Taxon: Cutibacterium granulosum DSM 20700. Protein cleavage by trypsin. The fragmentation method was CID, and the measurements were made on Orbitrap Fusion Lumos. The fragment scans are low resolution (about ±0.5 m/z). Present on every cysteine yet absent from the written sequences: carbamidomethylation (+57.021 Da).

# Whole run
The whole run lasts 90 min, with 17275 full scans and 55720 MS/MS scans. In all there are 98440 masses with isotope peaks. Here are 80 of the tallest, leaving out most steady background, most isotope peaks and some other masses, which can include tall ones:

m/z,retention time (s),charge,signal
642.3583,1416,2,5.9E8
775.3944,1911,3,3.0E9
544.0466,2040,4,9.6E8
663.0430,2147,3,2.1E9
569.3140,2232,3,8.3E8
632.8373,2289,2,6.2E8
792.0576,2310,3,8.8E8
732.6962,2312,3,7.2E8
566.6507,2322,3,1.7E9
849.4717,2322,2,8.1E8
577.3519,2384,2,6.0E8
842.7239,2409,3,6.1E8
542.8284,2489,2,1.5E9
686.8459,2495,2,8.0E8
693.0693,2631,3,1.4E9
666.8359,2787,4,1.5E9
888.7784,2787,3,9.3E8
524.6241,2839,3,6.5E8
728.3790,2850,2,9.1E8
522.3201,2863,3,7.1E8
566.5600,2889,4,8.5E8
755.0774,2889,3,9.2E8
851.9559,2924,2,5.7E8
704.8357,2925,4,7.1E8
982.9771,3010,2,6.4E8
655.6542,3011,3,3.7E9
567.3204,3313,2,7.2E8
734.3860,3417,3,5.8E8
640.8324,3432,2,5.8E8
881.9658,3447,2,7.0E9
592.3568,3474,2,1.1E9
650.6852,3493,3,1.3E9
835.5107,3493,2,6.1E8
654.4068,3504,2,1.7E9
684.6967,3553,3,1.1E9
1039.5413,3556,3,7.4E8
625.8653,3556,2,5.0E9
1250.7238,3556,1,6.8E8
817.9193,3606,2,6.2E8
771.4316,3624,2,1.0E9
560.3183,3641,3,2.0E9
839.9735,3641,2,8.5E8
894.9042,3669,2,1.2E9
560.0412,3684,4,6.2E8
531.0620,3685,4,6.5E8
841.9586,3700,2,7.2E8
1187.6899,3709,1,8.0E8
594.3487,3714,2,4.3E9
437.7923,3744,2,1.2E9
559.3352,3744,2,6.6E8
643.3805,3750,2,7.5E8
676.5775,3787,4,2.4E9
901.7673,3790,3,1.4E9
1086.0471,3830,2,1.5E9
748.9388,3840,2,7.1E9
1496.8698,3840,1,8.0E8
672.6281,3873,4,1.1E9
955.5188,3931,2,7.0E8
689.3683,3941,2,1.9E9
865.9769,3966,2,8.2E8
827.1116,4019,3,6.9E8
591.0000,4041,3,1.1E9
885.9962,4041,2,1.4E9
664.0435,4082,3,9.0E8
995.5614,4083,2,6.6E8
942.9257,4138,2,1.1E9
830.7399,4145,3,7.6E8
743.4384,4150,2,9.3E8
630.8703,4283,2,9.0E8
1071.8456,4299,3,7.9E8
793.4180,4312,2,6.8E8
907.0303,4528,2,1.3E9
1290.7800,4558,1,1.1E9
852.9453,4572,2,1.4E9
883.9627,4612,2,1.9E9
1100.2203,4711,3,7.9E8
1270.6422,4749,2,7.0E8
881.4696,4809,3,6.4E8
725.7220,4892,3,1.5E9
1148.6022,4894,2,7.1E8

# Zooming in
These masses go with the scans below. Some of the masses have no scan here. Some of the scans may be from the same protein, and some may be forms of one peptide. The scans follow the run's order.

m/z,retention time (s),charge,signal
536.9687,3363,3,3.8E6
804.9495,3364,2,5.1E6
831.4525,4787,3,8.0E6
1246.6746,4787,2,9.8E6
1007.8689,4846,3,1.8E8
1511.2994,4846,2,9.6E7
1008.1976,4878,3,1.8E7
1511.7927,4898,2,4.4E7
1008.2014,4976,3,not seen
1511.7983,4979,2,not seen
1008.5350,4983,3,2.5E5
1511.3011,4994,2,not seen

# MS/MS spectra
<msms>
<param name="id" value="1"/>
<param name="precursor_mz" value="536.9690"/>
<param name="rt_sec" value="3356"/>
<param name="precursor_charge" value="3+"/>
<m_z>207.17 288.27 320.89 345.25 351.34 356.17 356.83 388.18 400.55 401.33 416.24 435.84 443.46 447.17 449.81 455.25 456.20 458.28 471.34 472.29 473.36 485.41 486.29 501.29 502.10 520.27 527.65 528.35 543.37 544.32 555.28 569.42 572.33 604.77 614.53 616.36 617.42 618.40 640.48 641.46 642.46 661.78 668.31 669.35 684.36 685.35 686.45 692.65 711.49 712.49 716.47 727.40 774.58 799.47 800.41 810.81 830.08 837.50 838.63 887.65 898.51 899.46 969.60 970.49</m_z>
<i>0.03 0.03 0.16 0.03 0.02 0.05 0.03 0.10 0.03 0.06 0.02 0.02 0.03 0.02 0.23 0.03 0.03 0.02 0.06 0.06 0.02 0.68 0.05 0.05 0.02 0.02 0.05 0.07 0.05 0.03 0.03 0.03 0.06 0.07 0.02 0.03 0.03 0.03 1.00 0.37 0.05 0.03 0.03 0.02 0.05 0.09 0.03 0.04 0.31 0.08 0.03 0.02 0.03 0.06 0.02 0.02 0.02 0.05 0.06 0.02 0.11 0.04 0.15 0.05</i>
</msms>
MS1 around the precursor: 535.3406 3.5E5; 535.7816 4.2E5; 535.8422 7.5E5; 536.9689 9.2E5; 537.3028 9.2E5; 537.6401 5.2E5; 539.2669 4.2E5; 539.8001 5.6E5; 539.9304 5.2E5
Matches: {"RGMPLEDVAPAALLR": "99%"}
Fragment ions: y2 (288.27) | y3 (401.33) | y4 (472.29) | y5 (543.37) | y6 (640.48) | y6^2 (320.89) | y7 (711.49) | b3 (345.25) | b5 (555.28) | b6 (684.36) | b7 (799.47) | b8 (898.51) | b8^2 (449.81) | b9 (969.60) | b9^2 (485.41) | b11^2 (569.42) | y4 iso1 (473.36) | y6 iso1 (641.46) | y7 iso1 (712.49) | b7 iso1 (800.41) | b8 iso1 (899.46) | b9 iso1 (970.49)

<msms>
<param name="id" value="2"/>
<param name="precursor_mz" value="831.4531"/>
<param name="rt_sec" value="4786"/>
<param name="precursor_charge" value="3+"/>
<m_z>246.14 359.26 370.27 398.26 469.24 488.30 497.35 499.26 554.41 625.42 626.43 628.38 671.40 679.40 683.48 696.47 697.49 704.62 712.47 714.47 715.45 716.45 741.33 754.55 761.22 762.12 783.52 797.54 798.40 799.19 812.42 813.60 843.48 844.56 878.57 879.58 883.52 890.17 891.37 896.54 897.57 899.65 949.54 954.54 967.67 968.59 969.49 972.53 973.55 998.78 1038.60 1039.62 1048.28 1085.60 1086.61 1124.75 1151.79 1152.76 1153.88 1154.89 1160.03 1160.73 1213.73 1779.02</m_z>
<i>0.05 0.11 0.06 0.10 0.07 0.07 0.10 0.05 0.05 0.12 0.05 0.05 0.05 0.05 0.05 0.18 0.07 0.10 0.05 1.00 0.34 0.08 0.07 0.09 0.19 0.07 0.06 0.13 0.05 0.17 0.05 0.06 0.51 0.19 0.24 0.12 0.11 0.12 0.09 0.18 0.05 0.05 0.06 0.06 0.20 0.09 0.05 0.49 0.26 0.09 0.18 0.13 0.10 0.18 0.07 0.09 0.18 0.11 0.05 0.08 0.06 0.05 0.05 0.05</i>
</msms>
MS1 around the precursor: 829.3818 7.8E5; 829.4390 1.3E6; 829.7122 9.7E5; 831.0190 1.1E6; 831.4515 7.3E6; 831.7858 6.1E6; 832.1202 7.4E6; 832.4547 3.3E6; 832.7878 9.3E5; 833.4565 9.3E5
Matches: {"AINVVQATVAALQQLEEPEEIAR": "99%"}
Fragment ions: y2 (246.14) | y3 (359.26) | y4 (488.30) | y6 (714.47) | y7 (843.48) | y8 (972.53) | y9 (1085.60) | y10 (1213.73) | y11^2 (671.40) | y14^2 (799.19) | y18^2 (998.78) | y19^2 (1048.28) | y21^2 (1154.89) | b4 (398.26) | b5 (497.35) | b6 (625.42) | b7 (696.47) | b8 (797.54) | b9 (896.54) | b10 (967.67) | b11 (1038.60) | b12 (1151.79) | b14^2 (704.62) | b15^2 (761.22) | b17 (1779.02) | y8-H2O (954.54) | y13-H2O^2 (754.55) | b7-NH3 (679.40) | b9-H2O (878.57) | b10-H2O (949.54) | a4 (370.27) | b17^2 or y16-H2O^2 (890.17) | b6 iso1 (626.43) | y6 iso1 (715.45) | b8 iso1 (798.40) | y7 iso1 (844.56) | b9 iso1 (897.57) | b10 iso1 (968.59) | y8 iso1 (973.55) | b11 iso1 (1039.62) | y9 iso1 (1086.61) | b12 iso1 (1152.76)

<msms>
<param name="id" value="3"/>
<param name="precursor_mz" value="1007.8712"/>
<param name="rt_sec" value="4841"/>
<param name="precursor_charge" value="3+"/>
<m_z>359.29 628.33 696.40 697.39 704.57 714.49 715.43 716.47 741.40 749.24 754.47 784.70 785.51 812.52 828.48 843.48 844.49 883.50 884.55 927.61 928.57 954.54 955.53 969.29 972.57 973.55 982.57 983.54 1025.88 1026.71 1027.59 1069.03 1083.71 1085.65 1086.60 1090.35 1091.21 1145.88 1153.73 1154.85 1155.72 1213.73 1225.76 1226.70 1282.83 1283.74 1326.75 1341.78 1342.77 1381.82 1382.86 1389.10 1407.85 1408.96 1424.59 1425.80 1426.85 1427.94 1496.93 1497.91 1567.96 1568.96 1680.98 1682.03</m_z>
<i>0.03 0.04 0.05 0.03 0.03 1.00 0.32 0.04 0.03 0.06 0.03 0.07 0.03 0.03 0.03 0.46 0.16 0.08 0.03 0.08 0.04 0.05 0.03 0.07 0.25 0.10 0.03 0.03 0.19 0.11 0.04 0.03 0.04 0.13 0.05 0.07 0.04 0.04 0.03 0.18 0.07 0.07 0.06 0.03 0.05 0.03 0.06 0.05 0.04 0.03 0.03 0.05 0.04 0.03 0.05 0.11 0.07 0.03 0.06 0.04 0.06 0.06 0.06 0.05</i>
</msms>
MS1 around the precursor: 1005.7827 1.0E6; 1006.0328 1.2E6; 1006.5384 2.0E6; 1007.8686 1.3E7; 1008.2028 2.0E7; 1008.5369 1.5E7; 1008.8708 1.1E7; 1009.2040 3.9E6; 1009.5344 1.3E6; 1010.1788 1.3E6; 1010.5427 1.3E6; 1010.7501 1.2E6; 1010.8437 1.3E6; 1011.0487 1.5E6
Against scan 2, this peptide measures about 529.25 Da heavier. The peaks in common include scan 2's y3, y7, y8, y9 and y10. Moved by the same mass: that scan's b4 to 927.61 (b10 here), b7 to 1225.76 (b13 here), b8 to 1326.75 (b14 here), b9 to 1425.80 (b15 here), b10 to 1496.93 (b16 here).
Matches: {"SLGSANAINVVQATVAALQQLEEPEEIAR": "99%"}
Fragment ions: y3 (359.29) | y7 (843.48) | y8 (972.57) | y9 (1085.65) | y10 (1213.73) | y11 (1341.78) | y26^2 (1382.86) | b9 (828.48) | b10 (927.61) | b13 (1225.76) | b14 (1326.75) | b15 (1425.80) | b16 (1496.93) | b16^2 (749.24) | b17 (1567.96) | b17^2 (784.70) | b18 (1680.98) | b20^2 (969.29) | b21^2 (1025.88) | b22^2 (1090.35) | b28^2 (1424.59) | y8-H2O (954.54) | b15-H2O (1407.85) | b15-H2O^2 (704.57) | y6 or b8 (714.49) | y21^2 or b23^2 (1154.85) | y7 iso1 (844.49) | b10 iso1 (928.57) | y8 iso1 (973.55) | y9 iso1 (1086.60) | b13 iso1 (1226.70) | y11 iso1 (1342.77) | b15-H2O iso1 (1408.96) | b15 iso1 (1426.85) | b16 iso1 (1497.91) | b17 iso1 (1568.96) | b18 iso1 (1682.03)

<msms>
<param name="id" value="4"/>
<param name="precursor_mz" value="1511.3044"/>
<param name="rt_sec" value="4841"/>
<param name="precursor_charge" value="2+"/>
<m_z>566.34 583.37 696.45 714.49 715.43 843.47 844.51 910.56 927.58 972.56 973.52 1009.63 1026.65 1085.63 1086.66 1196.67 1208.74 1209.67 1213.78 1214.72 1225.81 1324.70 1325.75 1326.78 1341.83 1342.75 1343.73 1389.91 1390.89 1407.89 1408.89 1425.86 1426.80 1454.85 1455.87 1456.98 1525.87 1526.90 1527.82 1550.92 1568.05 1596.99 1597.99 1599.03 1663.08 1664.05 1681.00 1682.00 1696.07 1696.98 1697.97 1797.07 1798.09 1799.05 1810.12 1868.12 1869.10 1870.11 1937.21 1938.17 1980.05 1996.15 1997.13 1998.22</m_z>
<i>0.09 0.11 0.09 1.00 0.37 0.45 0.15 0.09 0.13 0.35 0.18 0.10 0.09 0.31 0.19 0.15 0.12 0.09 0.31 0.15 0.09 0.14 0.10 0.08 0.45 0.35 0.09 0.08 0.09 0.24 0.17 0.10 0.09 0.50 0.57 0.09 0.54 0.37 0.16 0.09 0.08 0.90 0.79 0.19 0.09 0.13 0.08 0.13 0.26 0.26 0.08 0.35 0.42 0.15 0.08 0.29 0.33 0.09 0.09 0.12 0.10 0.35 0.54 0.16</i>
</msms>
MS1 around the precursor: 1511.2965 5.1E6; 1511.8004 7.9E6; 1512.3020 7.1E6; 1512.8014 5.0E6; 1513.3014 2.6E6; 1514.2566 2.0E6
Same neutral mass as scan 3, in a different charge state and at about the same time. The peaks in common include that scan's b15, b17, b18, y7, y8, y9, y10 and y11.
Matches: {"SLGSANAINVVQATVAALQQLEEPEEIAR": "99%"}
Fragment ions: y7 (843.47) | y8 (972.56) | y9 (1085.63) | y10 (1213.78) | y11 (1341.83) | y12 (1454.85) | y13 (1525.87) | y14 (1596.99) | y15 (1696.07) | y16 (1797.07) | y17 (1868.12) | y18 (1996.15) | b10 (927.58) | b11 (1026.65) | b13 (1225.81) | b14 (1326.78) | b15 (1425.86) | b17 (1568.05) | b18 (1681.00) | b20 (1937.21) | y10-NH3 (1196.67) | y11-NH3 (1324.70) | b7-H2O (583.37) | b10-NH3 (910.56) | b11-NH3 (1009.63) | b13-NH3 (1208.74) | b15-H2O (1407.89) | b17-NH3 (1550.92) | b18-H2O (1663.08) | b18-NH3 (1664.05) | b8-H2O or y6-H2O (696.45) | y6 or b8 (714.49) | y7 iso1 (844.51) | y8 iso1 (973.52) | y9 iso1 (1086.66) | b13-NH3 iso1 (1209.67) | y10 iso1 (1214.72) | y11-NH3 iso1 (1325.75) | y11 iso1 (1342.75) | b15 iso1 (1426.80) | y12 iso1 (1455.87) | y13 iso1 (1526.90) | y14 iso1 (1597.99) | y15 iso1 (1696.98) | y16 iso1 (1798.09) | y17 iso1 (1869.10) | b20 iso1 (1938.17)

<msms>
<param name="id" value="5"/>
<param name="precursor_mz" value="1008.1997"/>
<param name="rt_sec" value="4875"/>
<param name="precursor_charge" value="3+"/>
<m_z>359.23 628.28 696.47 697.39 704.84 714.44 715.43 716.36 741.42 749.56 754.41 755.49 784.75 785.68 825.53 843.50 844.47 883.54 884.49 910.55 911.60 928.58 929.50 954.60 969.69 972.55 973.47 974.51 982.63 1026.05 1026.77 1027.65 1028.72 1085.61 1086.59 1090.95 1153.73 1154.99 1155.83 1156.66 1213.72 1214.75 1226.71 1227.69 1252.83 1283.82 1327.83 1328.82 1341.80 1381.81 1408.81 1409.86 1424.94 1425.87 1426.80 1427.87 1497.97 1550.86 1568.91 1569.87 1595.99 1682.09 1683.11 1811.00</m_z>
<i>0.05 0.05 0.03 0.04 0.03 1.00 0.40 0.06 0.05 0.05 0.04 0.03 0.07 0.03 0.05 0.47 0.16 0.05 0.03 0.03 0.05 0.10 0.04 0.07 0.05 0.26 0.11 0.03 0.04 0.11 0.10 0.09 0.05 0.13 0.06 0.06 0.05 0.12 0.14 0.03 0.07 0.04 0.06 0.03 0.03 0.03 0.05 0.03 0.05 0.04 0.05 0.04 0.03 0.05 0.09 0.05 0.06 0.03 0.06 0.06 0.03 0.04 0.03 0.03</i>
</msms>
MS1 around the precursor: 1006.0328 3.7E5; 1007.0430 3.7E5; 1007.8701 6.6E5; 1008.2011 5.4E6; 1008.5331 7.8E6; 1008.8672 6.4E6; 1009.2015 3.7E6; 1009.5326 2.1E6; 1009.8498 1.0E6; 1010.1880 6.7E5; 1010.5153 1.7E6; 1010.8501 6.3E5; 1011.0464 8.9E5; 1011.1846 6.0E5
Compared with scan 4, this peptide measures about 0.98 Da heavier. The peaks in common include scan 4's y7, y8, y9, y10 and y11.
Matches: {"SLGSAN(+0.98)AINVVQATVAALQQLEEPEEIAR": "75%", "SLGSANAIN(+0.98)VVQATVAALQQLEEPEEIAR": "10%"}
The doubt is over which residue is modified.
Fragment ions under the best match: y3 (359.23) | y6 (714.44) | y7 (843.50) | y8 (972.55) | y9 (1085.61) | y10 (1213.72) | y11 (1341.80) | b10 (928.58) | b13 (1226.71) | b14 (1327.83) | b15 (1426.80) | b16 (1497.97) | b16^2 (749.56) | b17 (1568.91) | b18 (1682.09) | b20^2 (969.69) | b21^2 (1026.05) | b28^2 (1424.94) | y6-H2O (696.47) | y7-H2O (825.53) | y8-H2O (954.60) | b10-H2O (910.55) | b10-NH3 (911.60) | b15-H2O (1408.81) | b17-H2O (1550.86) | y21^2 or b23^2 (1154.99) | y7 iso1 (844.47) | b10 iso1 (929.50) | y8 iso1 (973.47) | y9 iso1 (1086.59) | y10 iso1 (1214.75) | b13 iso1 (1227.69) | b14 iso1 (1328.82) | b15-H2O iso1 (1409.86) | b15 iso1 (1427.87) | b17 iso1 (1569.87) | b18 iso1 (1683.11)

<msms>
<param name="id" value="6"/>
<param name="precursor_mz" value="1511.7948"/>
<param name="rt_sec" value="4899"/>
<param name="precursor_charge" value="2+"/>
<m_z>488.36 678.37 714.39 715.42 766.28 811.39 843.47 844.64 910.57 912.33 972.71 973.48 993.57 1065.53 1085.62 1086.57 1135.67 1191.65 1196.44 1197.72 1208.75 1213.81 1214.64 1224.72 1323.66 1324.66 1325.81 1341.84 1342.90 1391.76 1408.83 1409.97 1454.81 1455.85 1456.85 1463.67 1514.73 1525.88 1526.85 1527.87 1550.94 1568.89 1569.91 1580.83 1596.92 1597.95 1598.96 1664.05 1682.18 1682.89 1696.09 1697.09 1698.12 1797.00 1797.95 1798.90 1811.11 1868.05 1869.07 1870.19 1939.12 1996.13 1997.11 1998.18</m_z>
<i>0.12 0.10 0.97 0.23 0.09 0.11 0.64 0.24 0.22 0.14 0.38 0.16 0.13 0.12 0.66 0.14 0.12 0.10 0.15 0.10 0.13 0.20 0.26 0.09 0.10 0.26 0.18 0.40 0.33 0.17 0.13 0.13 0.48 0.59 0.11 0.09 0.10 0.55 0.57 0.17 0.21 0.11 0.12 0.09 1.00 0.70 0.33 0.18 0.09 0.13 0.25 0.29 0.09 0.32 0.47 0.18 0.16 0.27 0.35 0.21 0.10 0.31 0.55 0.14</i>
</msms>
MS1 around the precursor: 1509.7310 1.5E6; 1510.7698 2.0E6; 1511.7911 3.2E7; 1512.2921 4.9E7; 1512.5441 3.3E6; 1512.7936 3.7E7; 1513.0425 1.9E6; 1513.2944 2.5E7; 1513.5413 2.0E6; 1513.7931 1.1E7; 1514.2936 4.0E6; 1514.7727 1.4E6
Compared with scan 4, this peptide measures about 0.98 Da heavier. The peaks in common include scan 4's y11, y12, y13, y14, y15, y16, y17 and y18.
Matches: {"SLGSAN(+0.98)AINVVQATVAALQQLEEPEEIAR": "50%", "SLGSANAIN(+0.98)VVQATVAALQQLEEPEEIAR": "20%", "SLGSANAINVVQ(+0.98)ATVAALQQLEEPEEIAR": "20%"}
The doubt is over which residue is modified.
Fragment ions under the best match: y4 (488.36) | y6 (714.39) | y7 (843.47) | y8 (972.71) | y9 (1085.62) | y10 (1213.81) | y11 (1341.84) | y12 (1454.81) | y13 (1525.88) | y14 (1596.92) | y15 (1696.09) | y16 (1797.00) | y17 (1868.05) | y18 (1996.13) | b8 (715.42) | b17 (1568.89) | y11-H2O (1323.66) | y11-NH3 (1324.66) | b9-H2O (811.39) | b10-H2O (910.57) | b13-H2O (1208.75) | b15-H2O (1408.83) | b17-H2O (1550.94) | b18-H2O (1664.05) | y7 iso1 (844.64) | y9 iso1 (1086.57) | y11-NH3 iso1 (1325.81) | y11 iso1 (1342.90) | y13 iso1 (1526.85) | b17 iso1 (1569.91) | y14 iso1 (1597.95) | y15 iso1 (1697.09) | y17 iso1 (1869.07)

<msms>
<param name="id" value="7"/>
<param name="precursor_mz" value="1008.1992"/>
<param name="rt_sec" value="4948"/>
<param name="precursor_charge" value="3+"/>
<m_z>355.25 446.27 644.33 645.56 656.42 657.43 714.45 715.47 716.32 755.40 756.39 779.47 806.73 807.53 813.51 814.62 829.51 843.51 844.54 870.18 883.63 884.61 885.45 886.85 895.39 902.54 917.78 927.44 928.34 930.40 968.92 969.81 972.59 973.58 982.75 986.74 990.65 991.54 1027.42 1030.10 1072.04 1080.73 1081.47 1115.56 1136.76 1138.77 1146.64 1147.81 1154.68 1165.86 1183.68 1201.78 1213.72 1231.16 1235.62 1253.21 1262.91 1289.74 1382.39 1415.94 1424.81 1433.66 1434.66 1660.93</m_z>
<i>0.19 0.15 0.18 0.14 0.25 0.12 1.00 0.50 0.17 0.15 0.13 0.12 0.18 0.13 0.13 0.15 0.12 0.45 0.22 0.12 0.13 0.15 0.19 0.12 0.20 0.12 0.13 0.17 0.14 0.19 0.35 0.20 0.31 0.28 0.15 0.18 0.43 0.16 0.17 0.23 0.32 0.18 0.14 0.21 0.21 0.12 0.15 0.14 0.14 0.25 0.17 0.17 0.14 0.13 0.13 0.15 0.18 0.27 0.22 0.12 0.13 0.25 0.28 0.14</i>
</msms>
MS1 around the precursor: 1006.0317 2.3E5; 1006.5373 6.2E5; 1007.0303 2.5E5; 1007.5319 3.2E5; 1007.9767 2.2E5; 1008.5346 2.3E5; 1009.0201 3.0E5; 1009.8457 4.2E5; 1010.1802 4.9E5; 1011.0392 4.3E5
Matches: {"SLGSAN(+0.98)AINVVQATVAALQQLEEPEEIAR": "30%", "other": "70%"}
Fragment ions: y6 (714.45) | y7 (843.51) | y8 (972.59) | y10 (1213.72) | y21^2 (1154.68) | b9 (829.51) | b11 (1027.42) | b28^2 (1424.81) | b28-H2O^2 (1415.94) | y7 iso1 (844.54)

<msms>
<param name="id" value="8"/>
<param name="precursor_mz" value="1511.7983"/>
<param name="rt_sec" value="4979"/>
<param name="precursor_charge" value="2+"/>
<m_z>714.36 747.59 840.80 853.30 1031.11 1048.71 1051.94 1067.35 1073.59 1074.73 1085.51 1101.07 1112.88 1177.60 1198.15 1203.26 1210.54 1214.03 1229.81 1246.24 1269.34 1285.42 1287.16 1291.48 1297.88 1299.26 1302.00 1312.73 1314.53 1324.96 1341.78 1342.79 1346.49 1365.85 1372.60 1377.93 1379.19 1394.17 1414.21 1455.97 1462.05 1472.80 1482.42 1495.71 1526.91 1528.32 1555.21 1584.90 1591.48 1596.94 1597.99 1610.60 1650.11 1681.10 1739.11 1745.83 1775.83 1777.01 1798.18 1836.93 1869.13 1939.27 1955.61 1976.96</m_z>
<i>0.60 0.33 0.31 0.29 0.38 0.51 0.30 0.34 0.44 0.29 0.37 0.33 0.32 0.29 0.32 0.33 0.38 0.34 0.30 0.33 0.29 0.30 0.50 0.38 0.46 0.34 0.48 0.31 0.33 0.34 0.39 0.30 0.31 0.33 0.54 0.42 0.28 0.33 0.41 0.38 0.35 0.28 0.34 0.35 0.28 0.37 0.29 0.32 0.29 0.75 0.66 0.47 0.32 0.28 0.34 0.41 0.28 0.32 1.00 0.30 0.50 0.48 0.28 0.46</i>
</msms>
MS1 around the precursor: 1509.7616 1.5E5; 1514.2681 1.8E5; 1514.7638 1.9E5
Matches: {"SLGSANAINVVQATVAALQ(+0.98)QLEEPEEIAR": "55%", "SLGSANAINVVQATVAALQQ(+0.98)LEEPEEIAR": "10%", "other": "35%"}
The doubt is over which residue is modified.
Fragment ions under the best match: y9 (1085.51) | y12 (1455.97) | y13 (1526.91) | y14 (1597.99) | y16 (1798.18) | y17 (1869.13) | y19^2 (1048.71) | b18 (1681.10) | y6 or b8 (714.36)

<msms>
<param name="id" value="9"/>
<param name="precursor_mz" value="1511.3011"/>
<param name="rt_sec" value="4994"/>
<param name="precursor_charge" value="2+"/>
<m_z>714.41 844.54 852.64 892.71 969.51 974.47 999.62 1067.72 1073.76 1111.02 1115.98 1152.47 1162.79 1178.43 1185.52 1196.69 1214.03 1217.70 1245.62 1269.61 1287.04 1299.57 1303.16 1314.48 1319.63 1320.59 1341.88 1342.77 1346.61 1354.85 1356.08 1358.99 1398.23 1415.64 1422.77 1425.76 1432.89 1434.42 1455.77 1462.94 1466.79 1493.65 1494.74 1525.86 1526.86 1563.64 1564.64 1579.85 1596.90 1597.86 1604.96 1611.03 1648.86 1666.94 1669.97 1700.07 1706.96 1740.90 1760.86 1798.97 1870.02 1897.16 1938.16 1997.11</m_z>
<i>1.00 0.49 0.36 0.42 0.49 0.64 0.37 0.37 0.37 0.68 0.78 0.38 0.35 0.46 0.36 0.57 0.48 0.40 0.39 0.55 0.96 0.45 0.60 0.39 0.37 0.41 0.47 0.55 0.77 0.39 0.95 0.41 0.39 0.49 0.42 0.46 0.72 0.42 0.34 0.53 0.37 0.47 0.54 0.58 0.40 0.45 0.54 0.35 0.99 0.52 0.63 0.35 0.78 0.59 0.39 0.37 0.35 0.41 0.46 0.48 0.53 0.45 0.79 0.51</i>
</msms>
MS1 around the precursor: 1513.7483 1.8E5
Same precursor as scan 4, but 3 min later. Recurring here: that scan's b15, y11, y13 and y14.
Matches: {"SLGSANAINVVQATVAALQQLEEPEEIAR": "60%", "VGRRVDM(+15.99)IVPADVTAMIAGTGEMLALYR": "5%", "other": "35%"}
More than one sequence is compatible with the scan.
Fragment ions under the best match: y11 (1341.88) | y13 (1525.86) | y14 (1596.90) | b15 (1425.76) | y6 or b8 (714.41) | y13 iso1 (1526.86) | y14 iso1 (1597.86)

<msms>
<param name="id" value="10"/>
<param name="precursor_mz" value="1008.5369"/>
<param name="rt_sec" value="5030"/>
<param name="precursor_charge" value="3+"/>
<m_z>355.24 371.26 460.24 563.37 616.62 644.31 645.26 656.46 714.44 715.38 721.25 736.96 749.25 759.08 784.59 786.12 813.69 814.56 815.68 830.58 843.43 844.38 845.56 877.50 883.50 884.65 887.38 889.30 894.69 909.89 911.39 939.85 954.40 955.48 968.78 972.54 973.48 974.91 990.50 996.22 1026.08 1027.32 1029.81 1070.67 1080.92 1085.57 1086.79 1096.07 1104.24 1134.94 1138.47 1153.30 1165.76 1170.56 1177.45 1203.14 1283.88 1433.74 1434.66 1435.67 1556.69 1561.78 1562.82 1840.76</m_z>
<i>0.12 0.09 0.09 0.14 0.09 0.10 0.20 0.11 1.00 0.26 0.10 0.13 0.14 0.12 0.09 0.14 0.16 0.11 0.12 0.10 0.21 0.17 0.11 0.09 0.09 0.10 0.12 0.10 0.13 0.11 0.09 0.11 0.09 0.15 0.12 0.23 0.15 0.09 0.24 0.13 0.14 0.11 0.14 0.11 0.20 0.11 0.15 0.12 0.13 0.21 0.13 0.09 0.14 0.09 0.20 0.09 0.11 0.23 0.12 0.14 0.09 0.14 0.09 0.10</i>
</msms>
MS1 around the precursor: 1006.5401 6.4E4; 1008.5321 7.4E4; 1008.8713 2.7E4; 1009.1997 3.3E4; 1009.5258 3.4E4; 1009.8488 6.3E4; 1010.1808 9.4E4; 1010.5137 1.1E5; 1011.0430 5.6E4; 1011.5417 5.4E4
Matches: {"SLGSAN(+0.98)AINVVQATVAALQQLEEPEEIAR at M+1": "35%", "SLGSANAINVVQATVAALQQLEEPEEIAR at M+2": "20%", "other": "45%"}
The 1 Da shift has two readings: isotope or deamidation.
Fragment ions under the best match: y6 (714.44) | y7 (843.43) | y8 (972.54) | y9 (1085.57) | b21^2 (1026.08) | y8-H2O (954.40) | y8-NH3 (955.48) | b10-NH3 (911.39) | y8 iso1 (973.48)

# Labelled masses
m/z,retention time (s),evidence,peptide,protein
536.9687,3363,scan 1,RGMPLEDVAPAALLR,rpsE
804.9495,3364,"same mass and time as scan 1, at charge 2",RGMPLEDVAPAALLR,rpsE
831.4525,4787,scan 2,AINVVQATVAALQQLEEPEEIAR,rpsE
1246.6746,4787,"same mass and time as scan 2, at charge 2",AINVVQATVAALQQLEEPEEIAR,rpsE
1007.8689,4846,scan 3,SLGSANAINVVQATVAALQQLEEPEEIAR,rpsE
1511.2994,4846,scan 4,SLGSANAINVVQATVAALQQLEEPEEIAR,rpsE
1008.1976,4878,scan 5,SLGSAN(+0.98)AINVVQATVAALQQLEEPEEIAR (site uncertain),rpsE
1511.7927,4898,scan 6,SLGSAN(+0.98)AINVVQATVAALQQLEEPEEIAR (site uncertain),rpsE
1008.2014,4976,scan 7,SLGSAN(+0.98)AINVVQATVAALQQLEEPEEIAR (only a guess),"rpsE, if the peptide is right"
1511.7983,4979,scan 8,SLGSANAINVVQATVAALQ(+0.98)QLEEPEEIAR (uncertain),"rpsE, if the peptide is right"
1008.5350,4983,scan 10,SLGSAN(+0.98)AINVVQATVAALQQLEEPEEIAR at M+1 (only a guess),"rpsE, if the peptide is right"
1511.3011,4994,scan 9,SLGSANAINVVQATVAALQQLEEPEEIAR (uncertain),"rpsE, if the peptide is right"

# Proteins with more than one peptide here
- Scans 1, 2, 3, 4, 5 and 6: 3 peptides of Small ribosomal subunit protein uS5 (rpsE, U1ETP5). These scans cover residues 148-176 and 178-192 of its 212 residues. Scans 7, 8, 9 and 10 may belong here too.